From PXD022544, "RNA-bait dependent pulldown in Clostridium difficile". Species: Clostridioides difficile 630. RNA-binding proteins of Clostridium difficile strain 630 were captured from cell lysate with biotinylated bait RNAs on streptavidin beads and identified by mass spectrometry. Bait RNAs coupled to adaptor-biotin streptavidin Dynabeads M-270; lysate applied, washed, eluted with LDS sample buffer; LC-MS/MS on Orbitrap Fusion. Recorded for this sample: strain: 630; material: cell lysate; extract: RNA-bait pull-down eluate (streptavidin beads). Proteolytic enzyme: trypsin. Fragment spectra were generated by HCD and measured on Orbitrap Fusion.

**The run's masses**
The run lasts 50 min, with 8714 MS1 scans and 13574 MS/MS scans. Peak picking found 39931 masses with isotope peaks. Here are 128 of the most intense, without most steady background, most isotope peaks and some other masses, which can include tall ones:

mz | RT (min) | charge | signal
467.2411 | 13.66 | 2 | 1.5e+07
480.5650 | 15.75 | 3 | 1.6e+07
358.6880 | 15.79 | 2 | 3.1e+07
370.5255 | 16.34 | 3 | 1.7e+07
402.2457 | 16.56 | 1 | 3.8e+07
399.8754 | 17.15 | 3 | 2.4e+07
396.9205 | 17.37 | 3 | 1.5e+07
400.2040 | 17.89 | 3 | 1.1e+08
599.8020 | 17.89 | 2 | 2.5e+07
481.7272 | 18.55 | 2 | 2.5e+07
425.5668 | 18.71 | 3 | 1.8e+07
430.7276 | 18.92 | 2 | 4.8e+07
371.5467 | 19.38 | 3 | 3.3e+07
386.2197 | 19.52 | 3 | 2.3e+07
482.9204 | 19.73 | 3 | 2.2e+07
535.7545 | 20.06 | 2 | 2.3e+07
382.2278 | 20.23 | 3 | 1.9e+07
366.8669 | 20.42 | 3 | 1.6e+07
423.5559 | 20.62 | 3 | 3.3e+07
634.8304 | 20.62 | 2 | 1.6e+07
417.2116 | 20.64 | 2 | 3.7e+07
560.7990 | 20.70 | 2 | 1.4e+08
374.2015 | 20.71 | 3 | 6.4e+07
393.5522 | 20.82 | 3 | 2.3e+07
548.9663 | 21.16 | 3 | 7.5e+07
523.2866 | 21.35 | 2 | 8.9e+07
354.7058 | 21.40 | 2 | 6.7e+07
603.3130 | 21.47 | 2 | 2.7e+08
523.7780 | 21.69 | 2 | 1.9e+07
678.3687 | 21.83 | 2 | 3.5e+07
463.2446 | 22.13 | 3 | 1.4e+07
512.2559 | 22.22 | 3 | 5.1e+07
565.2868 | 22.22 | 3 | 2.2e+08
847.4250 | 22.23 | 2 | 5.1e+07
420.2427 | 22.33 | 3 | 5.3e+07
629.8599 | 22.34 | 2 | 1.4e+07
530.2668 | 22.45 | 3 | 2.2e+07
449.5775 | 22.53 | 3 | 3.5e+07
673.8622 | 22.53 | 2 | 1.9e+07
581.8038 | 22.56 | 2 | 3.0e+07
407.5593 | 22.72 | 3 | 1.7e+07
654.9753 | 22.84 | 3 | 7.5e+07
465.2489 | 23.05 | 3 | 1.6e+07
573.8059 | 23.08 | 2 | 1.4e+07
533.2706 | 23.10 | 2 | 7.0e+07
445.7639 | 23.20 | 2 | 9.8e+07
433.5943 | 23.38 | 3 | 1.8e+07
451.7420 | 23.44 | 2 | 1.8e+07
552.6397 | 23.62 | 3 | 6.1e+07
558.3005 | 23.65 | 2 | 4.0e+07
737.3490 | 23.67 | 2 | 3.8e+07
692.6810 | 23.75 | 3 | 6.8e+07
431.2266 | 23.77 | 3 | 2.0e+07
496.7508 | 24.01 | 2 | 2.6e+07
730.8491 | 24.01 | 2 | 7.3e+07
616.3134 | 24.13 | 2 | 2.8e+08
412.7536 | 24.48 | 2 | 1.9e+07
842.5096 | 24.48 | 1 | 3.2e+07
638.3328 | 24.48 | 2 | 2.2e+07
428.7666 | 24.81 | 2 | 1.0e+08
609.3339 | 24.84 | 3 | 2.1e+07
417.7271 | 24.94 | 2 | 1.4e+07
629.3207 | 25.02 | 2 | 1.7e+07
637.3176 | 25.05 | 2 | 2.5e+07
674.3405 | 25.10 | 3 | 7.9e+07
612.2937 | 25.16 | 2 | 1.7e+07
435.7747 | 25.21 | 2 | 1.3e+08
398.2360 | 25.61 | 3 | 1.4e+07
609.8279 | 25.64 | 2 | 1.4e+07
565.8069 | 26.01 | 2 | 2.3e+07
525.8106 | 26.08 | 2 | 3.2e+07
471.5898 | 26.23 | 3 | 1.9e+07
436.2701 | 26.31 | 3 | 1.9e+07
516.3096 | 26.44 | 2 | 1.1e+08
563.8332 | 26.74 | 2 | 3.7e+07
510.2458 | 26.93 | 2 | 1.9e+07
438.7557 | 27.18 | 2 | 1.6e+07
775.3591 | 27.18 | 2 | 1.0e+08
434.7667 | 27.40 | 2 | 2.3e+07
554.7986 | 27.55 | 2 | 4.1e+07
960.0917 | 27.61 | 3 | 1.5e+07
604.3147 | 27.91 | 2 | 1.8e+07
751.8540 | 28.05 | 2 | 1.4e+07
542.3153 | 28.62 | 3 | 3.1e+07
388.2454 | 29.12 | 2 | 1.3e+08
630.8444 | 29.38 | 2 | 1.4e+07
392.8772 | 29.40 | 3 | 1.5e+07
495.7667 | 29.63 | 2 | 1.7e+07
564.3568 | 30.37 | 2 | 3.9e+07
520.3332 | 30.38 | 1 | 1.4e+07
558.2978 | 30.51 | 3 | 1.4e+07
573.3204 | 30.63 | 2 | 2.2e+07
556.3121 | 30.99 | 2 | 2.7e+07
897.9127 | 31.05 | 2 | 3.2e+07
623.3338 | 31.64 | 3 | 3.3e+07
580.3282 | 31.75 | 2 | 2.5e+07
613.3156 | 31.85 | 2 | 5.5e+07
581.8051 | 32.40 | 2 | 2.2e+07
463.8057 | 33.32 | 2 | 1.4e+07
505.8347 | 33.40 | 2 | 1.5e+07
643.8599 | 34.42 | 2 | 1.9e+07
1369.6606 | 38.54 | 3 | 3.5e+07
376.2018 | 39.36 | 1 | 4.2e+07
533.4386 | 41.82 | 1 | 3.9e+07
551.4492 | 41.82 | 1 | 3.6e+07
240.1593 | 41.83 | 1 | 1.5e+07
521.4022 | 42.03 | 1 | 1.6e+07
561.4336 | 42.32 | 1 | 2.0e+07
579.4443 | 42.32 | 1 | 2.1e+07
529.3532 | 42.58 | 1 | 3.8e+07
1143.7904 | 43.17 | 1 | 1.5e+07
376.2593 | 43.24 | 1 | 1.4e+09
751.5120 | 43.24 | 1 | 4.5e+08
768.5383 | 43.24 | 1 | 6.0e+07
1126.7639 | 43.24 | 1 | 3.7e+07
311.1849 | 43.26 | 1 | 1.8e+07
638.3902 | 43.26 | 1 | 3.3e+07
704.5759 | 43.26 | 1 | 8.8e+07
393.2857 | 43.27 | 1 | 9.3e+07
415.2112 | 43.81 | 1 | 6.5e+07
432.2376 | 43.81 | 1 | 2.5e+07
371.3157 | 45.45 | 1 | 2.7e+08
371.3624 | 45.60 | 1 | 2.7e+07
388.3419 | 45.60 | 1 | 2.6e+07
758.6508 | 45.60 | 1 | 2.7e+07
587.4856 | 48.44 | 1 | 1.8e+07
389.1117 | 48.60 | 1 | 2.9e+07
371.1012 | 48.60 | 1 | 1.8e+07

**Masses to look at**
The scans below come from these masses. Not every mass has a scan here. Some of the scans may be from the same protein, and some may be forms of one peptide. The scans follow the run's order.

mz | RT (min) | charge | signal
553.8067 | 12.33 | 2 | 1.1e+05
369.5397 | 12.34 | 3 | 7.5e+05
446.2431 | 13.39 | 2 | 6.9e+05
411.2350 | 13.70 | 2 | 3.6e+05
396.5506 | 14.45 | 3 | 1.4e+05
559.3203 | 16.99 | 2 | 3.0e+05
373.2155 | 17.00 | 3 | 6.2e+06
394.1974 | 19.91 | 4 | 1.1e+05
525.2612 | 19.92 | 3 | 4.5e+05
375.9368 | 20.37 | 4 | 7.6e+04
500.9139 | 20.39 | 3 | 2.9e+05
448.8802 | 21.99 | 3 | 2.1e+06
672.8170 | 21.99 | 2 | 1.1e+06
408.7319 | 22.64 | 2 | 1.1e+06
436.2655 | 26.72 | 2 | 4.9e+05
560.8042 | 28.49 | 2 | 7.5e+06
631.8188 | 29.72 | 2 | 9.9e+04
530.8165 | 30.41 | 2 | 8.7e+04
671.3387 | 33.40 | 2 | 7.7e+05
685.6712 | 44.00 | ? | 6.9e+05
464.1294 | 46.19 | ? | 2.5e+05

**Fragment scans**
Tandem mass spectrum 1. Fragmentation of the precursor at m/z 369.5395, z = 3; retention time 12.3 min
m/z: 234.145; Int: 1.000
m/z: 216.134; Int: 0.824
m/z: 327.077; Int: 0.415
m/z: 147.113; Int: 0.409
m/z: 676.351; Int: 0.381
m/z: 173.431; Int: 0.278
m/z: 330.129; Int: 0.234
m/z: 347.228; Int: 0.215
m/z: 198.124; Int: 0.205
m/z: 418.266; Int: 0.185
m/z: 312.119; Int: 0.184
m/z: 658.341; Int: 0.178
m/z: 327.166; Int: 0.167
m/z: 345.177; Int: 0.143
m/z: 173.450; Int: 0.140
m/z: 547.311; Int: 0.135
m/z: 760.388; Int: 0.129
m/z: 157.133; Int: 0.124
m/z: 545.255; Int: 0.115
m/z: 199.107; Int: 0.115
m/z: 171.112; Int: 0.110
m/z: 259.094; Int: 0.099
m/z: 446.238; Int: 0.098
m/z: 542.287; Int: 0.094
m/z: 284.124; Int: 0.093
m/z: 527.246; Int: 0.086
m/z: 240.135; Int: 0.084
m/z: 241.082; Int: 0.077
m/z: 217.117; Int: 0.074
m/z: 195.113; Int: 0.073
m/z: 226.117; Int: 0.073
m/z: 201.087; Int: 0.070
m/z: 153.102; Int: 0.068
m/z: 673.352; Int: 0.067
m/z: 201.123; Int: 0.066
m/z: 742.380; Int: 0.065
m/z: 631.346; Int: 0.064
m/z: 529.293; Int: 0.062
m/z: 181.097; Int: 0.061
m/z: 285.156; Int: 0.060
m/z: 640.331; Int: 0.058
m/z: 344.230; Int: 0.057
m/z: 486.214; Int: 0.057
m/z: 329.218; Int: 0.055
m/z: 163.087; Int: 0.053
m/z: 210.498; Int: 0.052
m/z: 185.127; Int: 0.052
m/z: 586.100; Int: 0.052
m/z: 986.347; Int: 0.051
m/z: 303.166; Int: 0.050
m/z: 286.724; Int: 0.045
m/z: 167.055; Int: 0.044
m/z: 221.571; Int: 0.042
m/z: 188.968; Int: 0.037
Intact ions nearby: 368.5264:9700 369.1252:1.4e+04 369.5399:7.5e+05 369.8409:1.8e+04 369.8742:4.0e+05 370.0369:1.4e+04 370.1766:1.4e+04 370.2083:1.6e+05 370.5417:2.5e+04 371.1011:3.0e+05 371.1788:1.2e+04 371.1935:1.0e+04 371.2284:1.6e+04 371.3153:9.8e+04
Proposed peptide: SKSKEEAISK, 0.99
Protein: RNA-binding protein KhpB (jag, Q181S9)
Peak identities: 147.113 [y1] | 157.133 [int. AI-28] | 185.127 [int. AI] | 198.124 [b2-18] | 199.107 [b2-17] | 201.087 [int. EA] | 201.123 [y4-17^2+] | 216.134 [b2] | 217.117 [y2-17] | 234.145 [y2] | 241.082 [int. EE-18] | 259.094 [int. EE] | 285.156 [b3-18] | 303.166 [b3] | 312.119 [int. EEA-18] | 329.218 [y3-18] | 330.129 [int. EEA] | 344.230 [int. KSK] | 345.177 [b6^2+] | 347.228 [y3] | 418.266 [y4] | 446.238 [y8^2+] | 529.293 [y5-18] | 542.287 [b5-18] | 547.311 [y5] | 658.341 [y6-18] | 676.351 [y6] | 742.380 [b7-18] | 760.388 [b7]

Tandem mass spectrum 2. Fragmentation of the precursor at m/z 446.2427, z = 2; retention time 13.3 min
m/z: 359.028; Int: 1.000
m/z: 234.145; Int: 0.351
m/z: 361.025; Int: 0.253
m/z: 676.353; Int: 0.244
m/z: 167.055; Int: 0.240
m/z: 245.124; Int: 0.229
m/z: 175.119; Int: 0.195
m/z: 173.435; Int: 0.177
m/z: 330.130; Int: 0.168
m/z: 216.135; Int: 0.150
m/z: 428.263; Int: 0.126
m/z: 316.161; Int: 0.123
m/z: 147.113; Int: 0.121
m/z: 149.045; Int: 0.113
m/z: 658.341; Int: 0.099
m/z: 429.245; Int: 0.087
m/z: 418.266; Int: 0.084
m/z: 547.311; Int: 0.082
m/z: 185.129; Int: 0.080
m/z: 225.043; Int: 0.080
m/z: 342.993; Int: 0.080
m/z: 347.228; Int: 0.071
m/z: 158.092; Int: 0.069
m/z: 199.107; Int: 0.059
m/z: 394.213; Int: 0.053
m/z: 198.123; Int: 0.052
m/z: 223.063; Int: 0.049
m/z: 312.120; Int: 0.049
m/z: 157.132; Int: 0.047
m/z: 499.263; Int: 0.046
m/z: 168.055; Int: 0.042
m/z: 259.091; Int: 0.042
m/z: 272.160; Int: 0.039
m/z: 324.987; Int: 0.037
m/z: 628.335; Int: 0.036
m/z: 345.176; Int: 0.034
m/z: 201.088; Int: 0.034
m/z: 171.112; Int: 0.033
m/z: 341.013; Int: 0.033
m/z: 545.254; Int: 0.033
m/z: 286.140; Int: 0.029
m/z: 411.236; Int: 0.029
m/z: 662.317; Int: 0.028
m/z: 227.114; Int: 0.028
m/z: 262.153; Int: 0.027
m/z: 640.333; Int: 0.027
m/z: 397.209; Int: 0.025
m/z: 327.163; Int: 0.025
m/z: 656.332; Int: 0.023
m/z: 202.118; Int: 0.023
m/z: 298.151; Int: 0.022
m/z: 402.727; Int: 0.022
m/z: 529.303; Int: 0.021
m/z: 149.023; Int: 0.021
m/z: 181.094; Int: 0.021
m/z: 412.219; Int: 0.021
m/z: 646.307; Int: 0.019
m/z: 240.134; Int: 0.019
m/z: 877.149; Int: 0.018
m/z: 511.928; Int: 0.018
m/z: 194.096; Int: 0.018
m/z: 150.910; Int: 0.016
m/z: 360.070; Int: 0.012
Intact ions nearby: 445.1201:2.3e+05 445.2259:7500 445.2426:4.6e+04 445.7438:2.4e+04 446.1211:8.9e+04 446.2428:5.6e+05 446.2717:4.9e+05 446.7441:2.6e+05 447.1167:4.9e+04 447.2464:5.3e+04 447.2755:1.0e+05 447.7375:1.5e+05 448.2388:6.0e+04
Relative to scan 1, the neutral mass is about 215.13 Da lighter. The peaks in common include that scan's b2, y1, y2, y3, y4, y5 and y6. Moved by the same mass: that scan's b7 to 545.254 (b5 here).
Proposed peptide: SKEEAISK, 0.99
Protein: RNA-binding protein KhpB (jag, Q181S9)
Peak identities: 147.113 [y1] | 198.123 [b2-18] | 199.107 [b2-17] | 216.135 [b2] | 234.145 [y2] | 272.160 [int. AIS] | 312.120 [int. EEA-18] | 327.163 [b3-18] | 330.130 [int. EEA] | 345.176 [b3] | 347.228 [y3] | 394.213 [y7-17^2+] | 402.727 [y7^2+] | 418.266 [y4] | 529.303 [y5-18] | 545.254 [b5] | 547.311 [y5] | 640.333 [b6-18] | 658.341 [b6] | 676.353 [y6]

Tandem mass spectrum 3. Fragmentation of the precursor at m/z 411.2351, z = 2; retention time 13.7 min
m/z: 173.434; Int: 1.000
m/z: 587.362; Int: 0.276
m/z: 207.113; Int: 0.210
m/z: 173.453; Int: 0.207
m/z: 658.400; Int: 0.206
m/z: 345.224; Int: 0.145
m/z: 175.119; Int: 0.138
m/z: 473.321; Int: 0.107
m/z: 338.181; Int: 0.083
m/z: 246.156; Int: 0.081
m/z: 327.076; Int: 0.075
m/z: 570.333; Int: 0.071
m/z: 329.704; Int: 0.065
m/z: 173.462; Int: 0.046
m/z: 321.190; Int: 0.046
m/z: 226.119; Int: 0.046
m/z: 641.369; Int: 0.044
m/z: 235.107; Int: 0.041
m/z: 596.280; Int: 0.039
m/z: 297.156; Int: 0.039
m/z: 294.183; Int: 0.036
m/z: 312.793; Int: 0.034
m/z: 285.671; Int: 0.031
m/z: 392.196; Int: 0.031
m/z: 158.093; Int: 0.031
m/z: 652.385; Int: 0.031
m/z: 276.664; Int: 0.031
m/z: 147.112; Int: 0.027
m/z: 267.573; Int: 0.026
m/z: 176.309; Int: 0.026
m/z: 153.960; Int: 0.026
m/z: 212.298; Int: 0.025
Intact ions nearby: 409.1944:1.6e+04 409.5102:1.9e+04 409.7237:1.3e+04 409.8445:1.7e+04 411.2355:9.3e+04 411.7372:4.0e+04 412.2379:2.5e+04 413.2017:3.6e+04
Proposed peptide: YANKVAR, 0.99
Protein: RNA-binding protein KhpB (jag, Q181S9)
Peak identities: 158.093 [y1-17] | 175.119 [y1] | 207.113 [a2] | 235.107 [b2] | 246.156 [y2] | 285.671 [y5-17^2+] | 294.183 [y5^2+] | 321.190 [y6-17^2+] | 329.704 [y6^2+] | 345.224 [y3] | 473.321 [y4] | 570.333 [y5-17] | 587.362 [y5] | 641.369 [y6-17] | 658.400 [y6]

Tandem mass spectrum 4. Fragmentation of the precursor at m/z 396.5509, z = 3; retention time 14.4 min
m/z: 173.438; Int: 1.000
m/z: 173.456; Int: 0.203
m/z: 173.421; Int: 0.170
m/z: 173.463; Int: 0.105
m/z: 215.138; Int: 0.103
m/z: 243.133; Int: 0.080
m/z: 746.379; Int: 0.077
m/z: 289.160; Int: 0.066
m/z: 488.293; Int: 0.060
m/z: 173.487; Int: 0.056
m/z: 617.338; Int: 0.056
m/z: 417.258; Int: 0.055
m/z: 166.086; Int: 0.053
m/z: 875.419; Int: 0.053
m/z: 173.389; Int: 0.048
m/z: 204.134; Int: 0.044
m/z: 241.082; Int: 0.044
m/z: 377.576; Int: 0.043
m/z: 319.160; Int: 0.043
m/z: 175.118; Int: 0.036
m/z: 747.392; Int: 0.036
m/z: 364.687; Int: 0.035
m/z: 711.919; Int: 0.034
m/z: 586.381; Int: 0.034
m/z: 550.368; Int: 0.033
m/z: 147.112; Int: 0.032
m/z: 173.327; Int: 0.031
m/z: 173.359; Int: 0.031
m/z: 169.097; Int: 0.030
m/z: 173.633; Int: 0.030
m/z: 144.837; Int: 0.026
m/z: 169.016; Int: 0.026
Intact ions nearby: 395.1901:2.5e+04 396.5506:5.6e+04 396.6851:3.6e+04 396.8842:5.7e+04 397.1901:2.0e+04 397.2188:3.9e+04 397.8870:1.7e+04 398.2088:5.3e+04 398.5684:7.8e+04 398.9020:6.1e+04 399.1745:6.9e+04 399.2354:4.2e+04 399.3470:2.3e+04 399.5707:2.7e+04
Proposed peptide: AKLEEEAKNR, 0.99
Protein: Trigger factor (tig, Q180E9)
Peak identities: 175.118 [y1] | 289.160 [y2] | 364.687 [y6-18^2+] | 417.258 [y3] | 488.293 [y4] | 617.338 [y5] | 746.379 [y6] | 875.419 [y7]

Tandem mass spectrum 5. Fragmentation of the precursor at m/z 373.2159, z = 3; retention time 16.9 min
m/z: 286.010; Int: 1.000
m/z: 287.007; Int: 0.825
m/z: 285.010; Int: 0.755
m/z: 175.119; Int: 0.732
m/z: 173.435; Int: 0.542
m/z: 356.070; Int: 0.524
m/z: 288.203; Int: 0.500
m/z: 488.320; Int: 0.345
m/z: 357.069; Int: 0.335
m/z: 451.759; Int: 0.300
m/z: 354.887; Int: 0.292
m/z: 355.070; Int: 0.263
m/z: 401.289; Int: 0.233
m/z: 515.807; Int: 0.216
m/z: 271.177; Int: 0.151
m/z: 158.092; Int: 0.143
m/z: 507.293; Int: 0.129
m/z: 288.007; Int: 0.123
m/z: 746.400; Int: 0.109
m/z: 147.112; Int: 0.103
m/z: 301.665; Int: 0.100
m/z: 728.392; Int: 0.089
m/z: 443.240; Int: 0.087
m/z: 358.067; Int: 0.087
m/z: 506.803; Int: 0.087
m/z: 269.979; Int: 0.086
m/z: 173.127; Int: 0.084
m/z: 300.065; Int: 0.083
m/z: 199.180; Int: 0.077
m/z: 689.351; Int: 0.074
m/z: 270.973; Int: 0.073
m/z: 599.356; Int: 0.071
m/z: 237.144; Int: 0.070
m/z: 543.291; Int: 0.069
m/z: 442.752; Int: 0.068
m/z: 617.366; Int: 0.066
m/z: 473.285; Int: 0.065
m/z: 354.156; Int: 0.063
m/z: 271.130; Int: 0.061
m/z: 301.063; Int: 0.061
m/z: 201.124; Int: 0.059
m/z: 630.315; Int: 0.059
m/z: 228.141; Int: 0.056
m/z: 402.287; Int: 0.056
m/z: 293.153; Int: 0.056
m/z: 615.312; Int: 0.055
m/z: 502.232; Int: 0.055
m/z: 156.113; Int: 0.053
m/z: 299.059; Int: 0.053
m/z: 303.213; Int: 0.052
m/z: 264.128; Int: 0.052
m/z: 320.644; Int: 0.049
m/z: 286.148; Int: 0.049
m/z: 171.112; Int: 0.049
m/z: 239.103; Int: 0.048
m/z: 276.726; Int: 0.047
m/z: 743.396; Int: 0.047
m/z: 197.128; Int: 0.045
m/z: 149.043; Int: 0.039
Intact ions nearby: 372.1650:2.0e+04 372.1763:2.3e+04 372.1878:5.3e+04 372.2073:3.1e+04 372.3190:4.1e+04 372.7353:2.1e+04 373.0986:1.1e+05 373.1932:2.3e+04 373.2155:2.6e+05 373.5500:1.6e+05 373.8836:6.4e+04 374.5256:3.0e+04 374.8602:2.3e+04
Proposed peptide: SKREESLIR, 0.99
Protein: RNA-binding protein KhpB (jag, Q181S9)
Peak identities: 158.092 [y1-17] | 175.119 [y1] | 271.177 [y2-17] | 288.203 [y2] | 401.289 [y3] | 442.752 [y7-18^2+] | 443.240 [y7-17^2+] | 451.759 [y7^2+] | 488.320 [y4] | 506.803 [y8-18^2+] | 507.293 [y8-17^2+] | 515.807 [y8^2+] | 543.291 [int. KREE] | 599.356 [y5-18] | 617.366 [y5] | 630.315 [b5] | 728.392 [y6-18] | 746.400 [y6]

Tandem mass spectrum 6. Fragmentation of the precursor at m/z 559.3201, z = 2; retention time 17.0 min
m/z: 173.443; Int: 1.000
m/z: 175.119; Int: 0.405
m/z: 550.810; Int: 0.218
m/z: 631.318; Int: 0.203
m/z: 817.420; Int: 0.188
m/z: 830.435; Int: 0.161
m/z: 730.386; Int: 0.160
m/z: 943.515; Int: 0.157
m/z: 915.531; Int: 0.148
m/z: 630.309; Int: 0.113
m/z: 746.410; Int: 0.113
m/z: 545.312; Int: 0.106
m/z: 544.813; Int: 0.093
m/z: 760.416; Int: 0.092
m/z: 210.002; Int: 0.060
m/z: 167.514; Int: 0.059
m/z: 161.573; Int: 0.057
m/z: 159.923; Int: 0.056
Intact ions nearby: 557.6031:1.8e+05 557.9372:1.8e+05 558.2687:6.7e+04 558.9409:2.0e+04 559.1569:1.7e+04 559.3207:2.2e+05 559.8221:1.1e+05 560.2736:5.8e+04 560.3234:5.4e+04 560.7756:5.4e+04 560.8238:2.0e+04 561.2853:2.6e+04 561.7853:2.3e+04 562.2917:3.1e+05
The same neutral mass as scan 5, at another charge and at about the same time. Shared peaks include scan 5's b5, y1 and y6.
Proposed peptide: SKREESLIR, 0.98
Protein: RNA-binding protein KhpB (jag, Q181S9)
Peak identities: 175.119 [y1] | 550.810 [prec-17^2+] | 630.309 [b5] | 746.410 [y6] | 830.435 [b7] | 943.515 [b8]

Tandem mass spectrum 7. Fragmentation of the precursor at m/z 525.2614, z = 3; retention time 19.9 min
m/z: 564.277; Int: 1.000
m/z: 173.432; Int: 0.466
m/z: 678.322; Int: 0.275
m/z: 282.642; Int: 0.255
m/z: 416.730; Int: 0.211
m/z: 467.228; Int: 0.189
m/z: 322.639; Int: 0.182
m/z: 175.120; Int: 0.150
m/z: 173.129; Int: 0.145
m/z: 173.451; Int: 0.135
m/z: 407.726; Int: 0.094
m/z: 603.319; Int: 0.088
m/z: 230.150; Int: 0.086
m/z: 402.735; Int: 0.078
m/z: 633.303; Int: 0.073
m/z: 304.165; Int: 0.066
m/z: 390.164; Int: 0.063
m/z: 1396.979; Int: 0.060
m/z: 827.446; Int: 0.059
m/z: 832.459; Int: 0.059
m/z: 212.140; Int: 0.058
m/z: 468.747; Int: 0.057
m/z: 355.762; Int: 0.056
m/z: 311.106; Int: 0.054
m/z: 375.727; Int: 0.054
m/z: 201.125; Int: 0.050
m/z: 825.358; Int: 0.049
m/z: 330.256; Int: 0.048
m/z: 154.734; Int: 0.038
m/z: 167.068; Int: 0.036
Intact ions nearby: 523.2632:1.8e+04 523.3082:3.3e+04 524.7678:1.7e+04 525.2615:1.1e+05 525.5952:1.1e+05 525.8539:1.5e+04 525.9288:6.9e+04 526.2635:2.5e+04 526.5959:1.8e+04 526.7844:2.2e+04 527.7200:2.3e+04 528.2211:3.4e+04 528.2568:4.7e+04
Proposed peptide: TKKLDYM(ox)NPYER, 0.99
Protein: RNA-binding protein KhpB (jag, Q181S9)
Peak identities: 175.120 [y1] | 212.140 [b2-18] | 230.150 [b2] | 282.642 [y4^2+] | 304.165 [y2] | 311.106 [int. YM(ox)] | 330.256 [a3] | 390.164 [int. PYE] | 467.228 [y3] | 564.277 [y4] | 678.322 [y5] | 825.358 [y6] | 832.459 [b7-64]

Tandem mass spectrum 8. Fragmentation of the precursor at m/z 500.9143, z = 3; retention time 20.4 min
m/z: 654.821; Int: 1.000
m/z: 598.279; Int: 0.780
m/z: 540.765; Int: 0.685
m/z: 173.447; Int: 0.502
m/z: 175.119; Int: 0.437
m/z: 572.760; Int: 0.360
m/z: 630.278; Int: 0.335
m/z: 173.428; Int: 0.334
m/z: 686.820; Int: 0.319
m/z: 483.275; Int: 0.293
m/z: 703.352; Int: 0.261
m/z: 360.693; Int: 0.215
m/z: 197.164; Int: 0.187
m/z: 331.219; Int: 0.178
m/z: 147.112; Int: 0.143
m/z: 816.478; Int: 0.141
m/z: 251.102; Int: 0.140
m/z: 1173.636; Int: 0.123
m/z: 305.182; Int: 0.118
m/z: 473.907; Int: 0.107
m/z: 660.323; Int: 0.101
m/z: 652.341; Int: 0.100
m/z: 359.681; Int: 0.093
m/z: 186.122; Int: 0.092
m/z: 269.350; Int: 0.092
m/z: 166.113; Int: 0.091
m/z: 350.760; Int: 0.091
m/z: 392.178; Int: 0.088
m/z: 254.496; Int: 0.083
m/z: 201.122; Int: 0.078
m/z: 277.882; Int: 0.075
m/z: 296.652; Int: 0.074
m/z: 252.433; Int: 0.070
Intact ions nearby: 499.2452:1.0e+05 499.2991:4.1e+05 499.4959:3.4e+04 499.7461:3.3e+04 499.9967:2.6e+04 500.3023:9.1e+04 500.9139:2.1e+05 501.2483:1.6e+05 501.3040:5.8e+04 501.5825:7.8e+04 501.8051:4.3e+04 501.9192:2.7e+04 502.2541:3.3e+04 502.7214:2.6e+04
Proposed peptide: KLDYM(ox)NPYERR, 0.99
Protein: RNA-binding protein KhpB (jag, Q181S9)
Peak identities: 166.113 [y2^2+] | 175.119 [y1] | 331.219 [y2] | 360.693 [y5^2+] | 392.178 [int. LDY] | 540.765 [y8-64^2+] | 572.760 [y8^2+] | 598.279 [y9-64^2+] | 630.278 [y9^2+] | 654.821 [y10-64^2+] | 686.820 [y10^2+] | 703.352 [y5-17]

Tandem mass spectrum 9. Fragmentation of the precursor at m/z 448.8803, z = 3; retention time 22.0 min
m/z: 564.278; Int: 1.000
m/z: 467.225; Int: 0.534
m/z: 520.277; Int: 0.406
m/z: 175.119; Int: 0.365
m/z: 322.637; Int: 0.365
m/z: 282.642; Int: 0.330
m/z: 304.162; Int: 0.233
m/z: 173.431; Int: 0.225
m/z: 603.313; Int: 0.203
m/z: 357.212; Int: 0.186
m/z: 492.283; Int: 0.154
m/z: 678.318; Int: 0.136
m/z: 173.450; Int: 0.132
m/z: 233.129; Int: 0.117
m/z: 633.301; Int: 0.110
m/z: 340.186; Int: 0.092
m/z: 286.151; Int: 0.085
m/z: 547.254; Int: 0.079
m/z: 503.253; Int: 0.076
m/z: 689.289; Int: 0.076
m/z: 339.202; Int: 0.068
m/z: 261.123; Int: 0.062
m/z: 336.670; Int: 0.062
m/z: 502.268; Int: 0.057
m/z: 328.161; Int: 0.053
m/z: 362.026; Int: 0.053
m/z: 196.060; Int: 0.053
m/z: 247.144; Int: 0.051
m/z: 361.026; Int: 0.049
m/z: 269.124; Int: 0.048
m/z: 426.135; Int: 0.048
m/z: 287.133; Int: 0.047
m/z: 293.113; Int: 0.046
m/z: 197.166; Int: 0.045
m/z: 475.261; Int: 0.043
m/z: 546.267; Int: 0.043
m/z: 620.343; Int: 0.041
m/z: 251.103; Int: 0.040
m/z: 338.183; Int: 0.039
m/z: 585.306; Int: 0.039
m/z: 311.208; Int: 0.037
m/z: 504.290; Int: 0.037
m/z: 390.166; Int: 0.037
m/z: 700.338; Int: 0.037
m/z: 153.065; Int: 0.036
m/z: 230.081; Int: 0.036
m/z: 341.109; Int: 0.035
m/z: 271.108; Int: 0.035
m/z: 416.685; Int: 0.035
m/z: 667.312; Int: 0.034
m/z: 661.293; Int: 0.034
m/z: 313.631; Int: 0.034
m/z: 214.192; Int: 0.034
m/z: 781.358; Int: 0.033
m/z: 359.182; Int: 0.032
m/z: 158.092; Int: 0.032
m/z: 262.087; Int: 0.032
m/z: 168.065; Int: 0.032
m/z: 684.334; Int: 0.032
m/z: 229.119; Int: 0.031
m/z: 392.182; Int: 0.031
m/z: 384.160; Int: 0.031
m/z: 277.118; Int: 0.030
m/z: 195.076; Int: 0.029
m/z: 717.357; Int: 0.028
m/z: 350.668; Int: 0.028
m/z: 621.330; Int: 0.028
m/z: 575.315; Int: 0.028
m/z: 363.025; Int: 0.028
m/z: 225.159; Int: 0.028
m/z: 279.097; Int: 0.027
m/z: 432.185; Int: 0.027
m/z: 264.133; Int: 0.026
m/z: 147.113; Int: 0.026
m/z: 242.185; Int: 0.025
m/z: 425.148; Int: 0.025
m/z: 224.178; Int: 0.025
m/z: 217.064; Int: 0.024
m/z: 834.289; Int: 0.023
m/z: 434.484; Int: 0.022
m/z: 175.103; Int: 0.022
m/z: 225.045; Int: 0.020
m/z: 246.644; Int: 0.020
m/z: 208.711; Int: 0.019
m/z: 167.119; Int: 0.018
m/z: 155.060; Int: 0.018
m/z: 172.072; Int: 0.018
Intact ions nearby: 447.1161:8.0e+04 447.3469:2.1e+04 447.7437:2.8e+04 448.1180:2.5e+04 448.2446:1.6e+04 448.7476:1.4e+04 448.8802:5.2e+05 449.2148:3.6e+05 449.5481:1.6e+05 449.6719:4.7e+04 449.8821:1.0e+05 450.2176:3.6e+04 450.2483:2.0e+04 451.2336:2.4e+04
Relative to scan 7, this peptide measures about 229.14 Da lighter. Recurring here: that scan's y1, y2, y3, y4, y4^2+ and y5.
Proposed peptide: KLDYM(ox)NPYER, 0.99
Protein: RNA-binding protein KhpB (jag, Q181S9)
Peak identities: 158.092 [y1-17] | 175.119 [y1] | 214.192 [a2] | 224.178 [b2-18] | 225.159 [b2-17] | 229.119 [int. LD] | 233.129 [int. PY-28] | 242.185 [b2] | 251.103 [int. DY-28] | 261.123 [int. PY] | 262.087 [int. M(ox)N] | 279.097 [int. DY] | 282.642 [y4^2+] | 286.151 [y2-18] | 287.133 [y2-17] | 293.113 [int. YE] | 304.162 [y2] | 339.202 [b3-18] | 340.186 [b3-17] | 357.212 [b3] | 390.166 [int. PYE] | 392.182 [int. LDY] | 425.148 [int. YM(ox)N] | 426.135 [int. DYM(ox)] | 467.225 [y3] | 492.283 [a4] | 502.268 [b4-18] | 503.253 [b4-17] | 520.277 [b4] | 546.267 [y4-18] | 547.254 [y4-17] | 564.278 [y4] | 603.313 [b5-64] | 661.293 [y5-17] | 667.312 [b5] | 678.318 [y5] | 717.357 [b6-64] | 781.358 [b6]

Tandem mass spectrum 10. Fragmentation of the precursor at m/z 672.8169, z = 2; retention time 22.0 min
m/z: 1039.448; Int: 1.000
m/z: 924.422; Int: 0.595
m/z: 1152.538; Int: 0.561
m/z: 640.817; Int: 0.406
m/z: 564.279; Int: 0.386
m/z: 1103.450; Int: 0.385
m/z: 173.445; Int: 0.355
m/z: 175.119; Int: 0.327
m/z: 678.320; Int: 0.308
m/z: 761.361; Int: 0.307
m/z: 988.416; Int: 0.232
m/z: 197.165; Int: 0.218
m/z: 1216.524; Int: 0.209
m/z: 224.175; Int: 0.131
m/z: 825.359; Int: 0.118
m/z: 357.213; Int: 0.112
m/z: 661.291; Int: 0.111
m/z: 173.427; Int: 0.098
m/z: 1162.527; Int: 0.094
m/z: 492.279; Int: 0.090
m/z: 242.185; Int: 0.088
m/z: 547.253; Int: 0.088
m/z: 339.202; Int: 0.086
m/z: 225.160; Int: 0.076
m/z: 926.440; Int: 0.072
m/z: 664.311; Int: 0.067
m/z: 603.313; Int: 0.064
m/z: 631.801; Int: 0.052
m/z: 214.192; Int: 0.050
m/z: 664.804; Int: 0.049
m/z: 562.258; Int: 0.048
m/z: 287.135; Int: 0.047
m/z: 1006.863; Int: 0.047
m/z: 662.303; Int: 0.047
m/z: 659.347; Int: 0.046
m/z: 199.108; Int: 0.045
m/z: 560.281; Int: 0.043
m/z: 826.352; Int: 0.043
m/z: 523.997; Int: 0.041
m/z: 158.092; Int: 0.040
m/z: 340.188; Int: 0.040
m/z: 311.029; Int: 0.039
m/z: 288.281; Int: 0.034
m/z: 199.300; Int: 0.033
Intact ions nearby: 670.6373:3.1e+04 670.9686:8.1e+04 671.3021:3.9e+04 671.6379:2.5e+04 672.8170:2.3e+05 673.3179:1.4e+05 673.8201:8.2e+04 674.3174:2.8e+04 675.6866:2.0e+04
Same neutral mass as scan 9, in a different charge state and at about the same time. Shared peaks include scan 9's b2, b3, y1, y4 and y5.
Proposed peptide: KLDYM(ox)NPYER, 0.99
Protein: RNA-binding protein KhpB (jag, Q181S9)
Peak identities: 158.092 [y1-17] | 175.119 [y1] | 214.192 [a2] | 224.175 [b2-18] | 225.160 [b2-17] | 242.185 [b2] | 287.135 [y2-17] | 339.202 [b3-18] | 340.188 [b3-17] | 357.213 [b3] | 547.253 [y4-17] | 564.279 [y4] | 603.313 [b5-64] | 640.817 [prec-64^2+] | 661.291 [y5-17] | 664.311 [prec-17^2+] | 678.320 [y5] | 761.361 [y6-64] | 825.359 [y6] | 924.422 [y7-64] | 988.416 [y7] | 1039.448 [y8-64] | 1103.450 [y8] | 1152.538 [y9-64] | 1216.524 [y9]

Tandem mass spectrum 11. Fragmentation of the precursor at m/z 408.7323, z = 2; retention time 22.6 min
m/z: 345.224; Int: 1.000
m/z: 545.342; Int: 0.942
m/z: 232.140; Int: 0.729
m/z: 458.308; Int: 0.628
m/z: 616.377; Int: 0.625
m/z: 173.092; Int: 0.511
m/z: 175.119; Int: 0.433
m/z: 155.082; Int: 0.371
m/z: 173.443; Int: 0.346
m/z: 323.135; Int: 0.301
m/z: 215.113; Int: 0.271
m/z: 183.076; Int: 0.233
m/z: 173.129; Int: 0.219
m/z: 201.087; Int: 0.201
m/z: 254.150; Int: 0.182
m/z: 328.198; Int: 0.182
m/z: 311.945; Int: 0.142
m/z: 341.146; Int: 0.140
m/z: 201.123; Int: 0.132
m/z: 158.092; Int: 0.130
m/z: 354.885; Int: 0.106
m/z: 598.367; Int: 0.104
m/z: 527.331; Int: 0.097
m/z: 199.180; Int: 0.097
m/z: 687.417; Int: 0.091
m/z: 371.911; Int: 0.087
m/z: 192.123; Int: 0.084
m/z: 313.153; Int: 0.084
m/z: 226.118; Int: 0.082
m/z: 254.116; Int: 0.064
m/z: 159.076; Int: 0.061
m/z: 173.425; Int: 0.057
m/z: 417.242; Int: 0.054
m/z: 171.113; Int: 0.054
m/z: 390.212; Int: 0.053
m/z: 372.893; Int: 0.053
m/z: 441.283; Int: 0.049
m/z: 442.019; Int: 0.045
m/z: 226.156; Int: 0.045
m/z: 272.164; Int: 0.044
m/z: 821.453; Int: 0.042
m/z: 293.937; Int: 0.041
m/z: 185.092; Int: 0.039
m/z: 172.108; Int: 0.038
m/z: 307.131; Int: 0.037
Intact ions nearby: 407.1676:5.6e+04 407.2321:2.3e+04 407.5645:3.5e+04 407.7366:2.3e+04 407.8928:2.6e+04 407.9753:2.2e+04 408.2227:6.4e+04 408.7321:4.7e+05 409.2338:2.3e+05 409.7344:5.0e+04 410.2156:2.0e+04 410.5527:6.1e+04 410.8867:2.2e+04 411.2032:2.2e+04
Proposed peptide: EAASLIGR, 0.99
Protein: RNA-binding protein KhpB (jag, Q181S9)
Peak identities: 158.092 [y1-17] | 159.076 [int. AS] | 171.113 [int. IG] | 173.092 [a2] | 173.129 [int. SL-28] | 175.119 [y1] | 183.076 [b2-18] | 201.087 [b2] | 201.123 [int. SL] | 215.113 [y2-17] | 232.140 [y2] | 254.116 [b3-18] | 328.198 [y3-17] | 341.146 [b4-18] | 345.224 [y3] | 441.283 [y4-17] | 458.308 [y4] | 527.331 [y5-18] | 545.342 [y5] | 598.367 [y6-18] | 616.377 [y6] | 687.417 [y7]

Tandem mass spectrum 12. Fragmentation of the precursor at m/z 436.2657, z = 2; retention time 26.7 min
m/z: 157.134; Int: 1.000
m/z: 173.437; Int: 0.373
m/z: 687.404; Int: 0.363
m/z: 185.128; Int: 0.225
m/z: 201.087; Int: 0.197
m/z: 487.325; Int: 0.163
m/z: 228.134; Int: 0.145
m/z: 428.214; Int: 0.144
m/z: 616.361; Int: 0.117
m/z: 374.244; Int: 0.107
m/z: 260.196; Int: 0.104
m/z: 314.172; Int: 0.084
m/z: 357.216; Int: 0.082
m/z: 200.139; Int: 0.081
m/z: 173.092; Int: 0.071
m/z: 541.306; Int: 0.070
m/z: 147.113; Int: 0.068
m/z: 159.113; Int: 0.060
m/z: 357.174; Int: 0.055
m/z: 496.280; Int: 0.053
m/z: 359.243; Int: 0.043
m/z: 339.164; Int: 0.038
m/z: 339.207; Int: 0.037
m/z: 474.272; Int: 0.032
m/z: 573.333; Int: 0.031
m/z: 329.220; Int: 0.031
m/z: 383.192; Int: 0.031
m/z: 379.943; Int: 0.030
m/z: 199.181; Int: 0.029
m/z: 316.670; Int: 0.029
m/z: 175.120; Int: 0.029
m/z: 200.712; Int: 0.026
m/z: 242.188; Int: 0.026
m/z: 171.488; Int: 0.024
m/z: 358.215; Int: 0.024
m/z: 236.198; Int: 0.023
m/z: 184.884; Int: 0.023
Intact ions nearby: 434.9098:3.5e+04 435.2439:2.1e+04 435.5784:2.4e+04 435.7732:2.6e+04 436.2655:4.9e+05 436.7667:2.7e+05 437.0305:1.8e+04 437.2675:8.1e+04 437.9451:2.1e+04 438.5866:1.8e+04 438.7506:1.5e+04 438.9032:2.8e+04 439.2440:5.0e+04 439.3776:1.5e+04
Proposed peptide: AIAELNLK, 0.99
Protein: RNA-binding protein KhpB (jag, Q181S9)
Peak identities: 147.113 [y1] | 157.134 [a2] | 173.092 [int. AE-28] | 185.128 [b2] | 200.139 [int. LN-28] | 201.087 [int. AE] | 228.134 [int. LN] | 242.188 [y2-18] | 260.196 [y2] | 314.172 [int. IAE] | 357.216 [y3-17] | 374.244 [y3] | 428.214 [int. AELN] | 487.325 [y4] | 616.361 [y5] | 687.404 [y6]

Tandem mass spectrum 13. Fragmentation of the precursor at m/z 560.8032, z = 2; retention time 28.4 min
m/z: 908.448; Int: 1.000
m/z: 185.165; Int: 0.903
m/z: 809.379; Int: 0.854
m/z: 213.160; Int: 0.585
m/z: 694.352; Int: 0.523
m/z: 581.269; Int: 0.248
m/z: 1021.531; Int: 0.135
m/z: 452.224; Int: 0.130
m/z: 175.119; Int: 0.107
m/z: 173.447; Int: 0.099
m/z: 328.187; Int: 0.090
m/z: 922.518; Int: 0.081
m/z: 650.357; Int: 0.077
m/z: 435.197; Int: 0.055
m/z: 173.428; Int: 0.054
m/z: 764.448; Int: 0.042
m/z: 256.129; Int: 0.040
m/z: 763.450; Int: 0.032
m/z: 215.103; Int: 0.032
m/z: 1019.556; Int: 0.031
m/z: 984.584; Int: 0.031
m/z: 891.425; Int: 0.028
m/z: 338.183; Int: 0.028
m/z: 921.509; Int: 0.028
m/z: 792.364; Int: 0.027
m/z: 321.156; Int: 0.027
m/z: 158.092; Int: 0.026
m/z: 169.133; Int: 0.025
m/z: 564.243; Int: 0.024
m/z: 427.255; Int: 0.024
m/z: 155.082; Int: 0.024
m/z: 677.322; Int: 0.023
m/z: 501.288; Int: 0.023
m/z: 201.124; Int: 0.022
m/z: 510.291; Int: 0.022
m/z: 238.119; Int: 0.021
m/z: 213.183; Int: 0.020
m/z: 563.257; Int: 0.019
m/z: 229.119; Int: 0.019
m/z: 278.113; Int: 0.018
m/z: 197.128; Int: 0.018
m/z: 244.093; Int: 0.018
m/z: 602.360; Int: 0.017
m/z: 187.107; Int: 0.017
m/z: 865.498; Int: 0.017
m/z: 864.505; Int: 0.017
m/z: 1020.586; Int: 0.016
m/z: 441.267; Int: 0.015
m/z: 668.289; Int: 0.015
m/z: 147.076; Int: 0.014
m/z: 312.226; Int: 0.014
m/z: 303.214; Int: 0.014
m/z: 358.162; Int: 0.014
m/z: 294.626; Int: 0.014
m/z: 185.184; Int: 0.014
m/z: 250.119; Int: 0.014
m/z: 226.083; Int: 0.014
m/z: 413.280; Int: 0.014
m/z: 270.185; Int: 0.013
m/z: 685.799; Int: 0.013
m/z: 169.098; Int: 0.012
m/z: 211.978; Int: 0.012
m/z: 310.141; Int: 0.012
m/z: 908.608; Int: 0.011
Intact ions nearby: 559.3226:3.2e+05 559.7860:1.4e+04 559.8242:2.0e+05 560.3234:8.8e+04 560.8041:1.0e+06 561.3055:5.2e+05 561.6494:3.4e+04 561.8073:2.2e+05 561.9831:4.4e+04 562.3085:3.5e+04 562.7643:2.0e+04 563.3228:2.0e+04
Proposed peptide: VLVDIENYR, 0.99
Protein: RNA-binding protein KhpB (jag, Q181S9)
Peak identities: 158.092 [y1-17] | 175.119 [y1] | 185.165 [a2] | 187.107 [int. VD-28] | 201.124 [int. DI-28] | 213.160 [b2] | 215.103 [int. VD] | 226.083 [int. EN-18] | 229.119 [int. DI] | 244.093 [int. EN] | 250.119 [int. NY-28] | 278.113 [int. NY] | 312.226 [b3] | 321.156 [y2-17] | 328.187 [int. LVD] | 338.183 [y2] | 358.162 [int. DIE] | 427.255 [b4] | 435.197 [y3-17] | 452.224 [y3] | 563.257 [y4-18] | 564.243 [y4-17] | 581.269 [y4] | 677.322 [y5-17] | 694.352 [y5] | 809.379 [y6] | 891.425 [y7-17] | 908.448 [y7] | 1021.531 [y8]

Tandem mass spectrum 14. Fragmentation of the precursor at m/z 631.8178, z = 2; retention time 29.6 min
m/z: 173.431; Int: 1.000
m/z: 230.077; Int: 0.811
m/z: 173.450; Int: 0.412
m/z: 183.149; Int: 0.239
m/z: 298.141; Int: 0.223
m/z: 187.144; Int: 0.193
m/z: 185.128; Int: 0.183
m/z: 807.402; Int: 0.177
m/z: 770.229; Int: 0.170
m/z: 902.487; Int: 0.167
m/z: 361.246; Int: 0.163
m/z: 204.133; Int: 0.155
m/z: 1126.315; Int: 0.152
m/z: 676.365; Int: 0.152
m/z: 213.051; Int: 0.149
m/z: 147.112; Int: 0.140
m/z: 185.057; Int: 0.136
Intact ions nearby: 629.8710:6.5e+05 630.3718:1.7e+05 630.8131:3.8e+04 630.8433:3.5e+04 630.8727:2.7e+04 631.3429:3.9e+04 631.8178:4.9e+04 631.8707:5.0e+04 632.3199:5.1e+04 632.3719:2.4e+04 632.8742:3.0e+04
Proposed peptide: DNLIM(ox)VDIEGK, 0.85; none of these, 0.15
Protein: RNA-binding protein KhpB (jag, Q181S9)
Peak identities: 147.112 [y1] | 204.133 [y2] | 213.051 [b2-17] | 230.077 [b2] | 807.402 [y7]

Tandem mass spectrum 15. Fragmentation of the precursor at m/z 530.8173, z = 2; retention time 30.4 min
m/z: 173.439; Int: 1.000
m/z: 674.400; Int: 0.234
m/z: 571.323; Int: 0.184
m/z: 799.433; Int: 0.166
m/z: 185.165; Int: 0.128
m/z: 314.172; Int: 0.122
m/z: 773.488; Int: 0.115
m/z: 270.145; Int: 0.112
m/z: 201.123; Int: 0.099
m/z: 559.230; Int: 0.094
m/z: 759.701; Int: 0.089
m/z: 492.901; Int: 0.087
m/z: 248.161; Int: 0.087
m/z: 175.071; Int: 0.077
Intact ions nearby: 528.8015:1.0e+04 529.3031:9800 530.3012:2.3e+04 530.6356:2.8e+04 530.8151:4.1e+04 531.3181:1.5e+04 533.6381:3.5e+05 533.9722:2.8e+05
Proposed peptide: SSLVLEAITK, 0.90
Protein: Trigger factor (tig, Q180E9)
Peak identities: 175.071 [b2] | 248.161 [y2] | 270.145 [b3-18] | 314.172 [int. LEA] | 674.400 [y6] | 773.488 [y7]

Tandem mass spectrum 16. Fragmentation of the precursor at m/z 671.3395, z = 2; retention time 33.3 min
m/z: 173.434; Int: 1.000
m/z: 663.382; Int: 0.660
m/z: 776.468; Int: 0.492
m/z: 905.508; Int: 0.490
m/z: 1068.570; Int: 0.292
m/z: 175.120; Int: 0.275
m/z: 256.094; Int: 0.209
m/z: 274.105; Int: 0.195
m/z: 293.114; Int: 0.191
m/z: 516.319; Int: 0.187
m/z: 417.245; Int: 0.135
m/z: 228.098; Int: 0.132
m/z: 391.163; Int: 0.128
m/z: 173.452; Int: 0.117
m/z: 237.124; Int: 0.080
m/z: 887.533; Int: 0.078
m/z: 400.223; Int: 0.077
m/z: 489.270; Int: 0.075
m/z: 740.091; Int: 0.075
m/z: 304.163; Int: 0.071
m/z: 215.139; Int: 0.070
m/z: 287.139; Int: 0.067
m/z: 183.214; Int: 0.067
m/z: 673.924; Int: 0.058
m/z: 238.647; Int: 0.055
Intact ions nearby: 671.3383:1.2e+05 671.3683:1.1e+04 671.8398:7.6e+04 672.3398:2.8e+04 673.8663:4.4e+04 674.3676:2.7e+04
Proposed peptide: DGTYEIFVIER, 0.99
Protein: RNA-binding protein KhpB (jag, Q181S9)
Peak identities: 175.120 [y1] | 256.094 [b3-18] | 274.105 [b3] | 287.139 [y2-17] | 293.114 [int. YE] | 304.163 [y2] | 400.223 [y3-17] | 417.245 [y3] | 489.270 [int. EIFV] | 516.319 [y4] | 663.382 [y5] | 776.468 [y6] | 905.508 [y7] | 1068.570 [y8]

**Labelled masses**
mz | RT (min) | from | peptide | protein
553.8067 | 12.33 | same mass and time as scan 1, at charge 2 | SKSKEEAISK | jag
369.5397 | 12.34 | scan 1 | SKSKEEAISK | jag
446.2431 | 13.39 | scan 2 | SKEEAISK | jag
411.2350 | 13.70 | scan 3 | YANKVAR | jag
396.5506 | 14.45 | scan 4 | AKLEEEAKNR | tig
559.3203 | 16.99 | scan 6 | SKREESLIR | jag
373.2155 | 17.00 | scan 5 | SKREESLIR | jag
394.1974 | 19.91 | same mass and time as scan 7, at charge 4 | TKKLDYM(ox)NPYER | jag
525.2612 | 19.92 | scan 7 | TKKLDYM(ox)NPYER | jag
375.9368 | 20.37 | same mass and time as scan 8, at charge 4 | KLDYM(ox)NPYERR | jag
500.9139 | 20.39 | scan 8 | KLDYM(ox)NPYERR | jag
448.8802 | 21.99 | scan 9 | KLDYM(ox)NPYER | jag
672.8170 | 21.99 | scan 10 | KLDYM(ox)NPYER | jag
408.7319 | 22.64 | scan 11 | EAASLIGR | jag
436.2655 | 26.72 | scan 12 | AIAELNLK | jag
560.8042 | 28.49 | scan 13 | VLVDIENYR | jag
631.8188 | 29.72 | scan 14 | DNLIM(ox)VDIEGK | jag
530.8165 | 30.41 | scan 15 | SSLVLEAITK | tig
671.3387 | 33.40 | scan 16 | DGTYEIFVIER | jag
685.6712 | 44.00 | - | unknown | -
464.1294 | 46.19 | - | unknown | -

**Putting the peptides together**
- Scans 1, 2, 3, 5, 6, 7, 8, 9, 10, 11, 12, 13, 14 and 16: 12 peptides of RNA-binding protein KhpB (jag, Q181S9). These scans cover residues 10-27, 51-61, 89-107, 134-158 and 166-178 of its 209 residues.
- Scans 4 and 15: 2 peptides of Trigger factor (tig, Q180E9). These scans cover residues 273-282 and 358-367 of its 428 residues.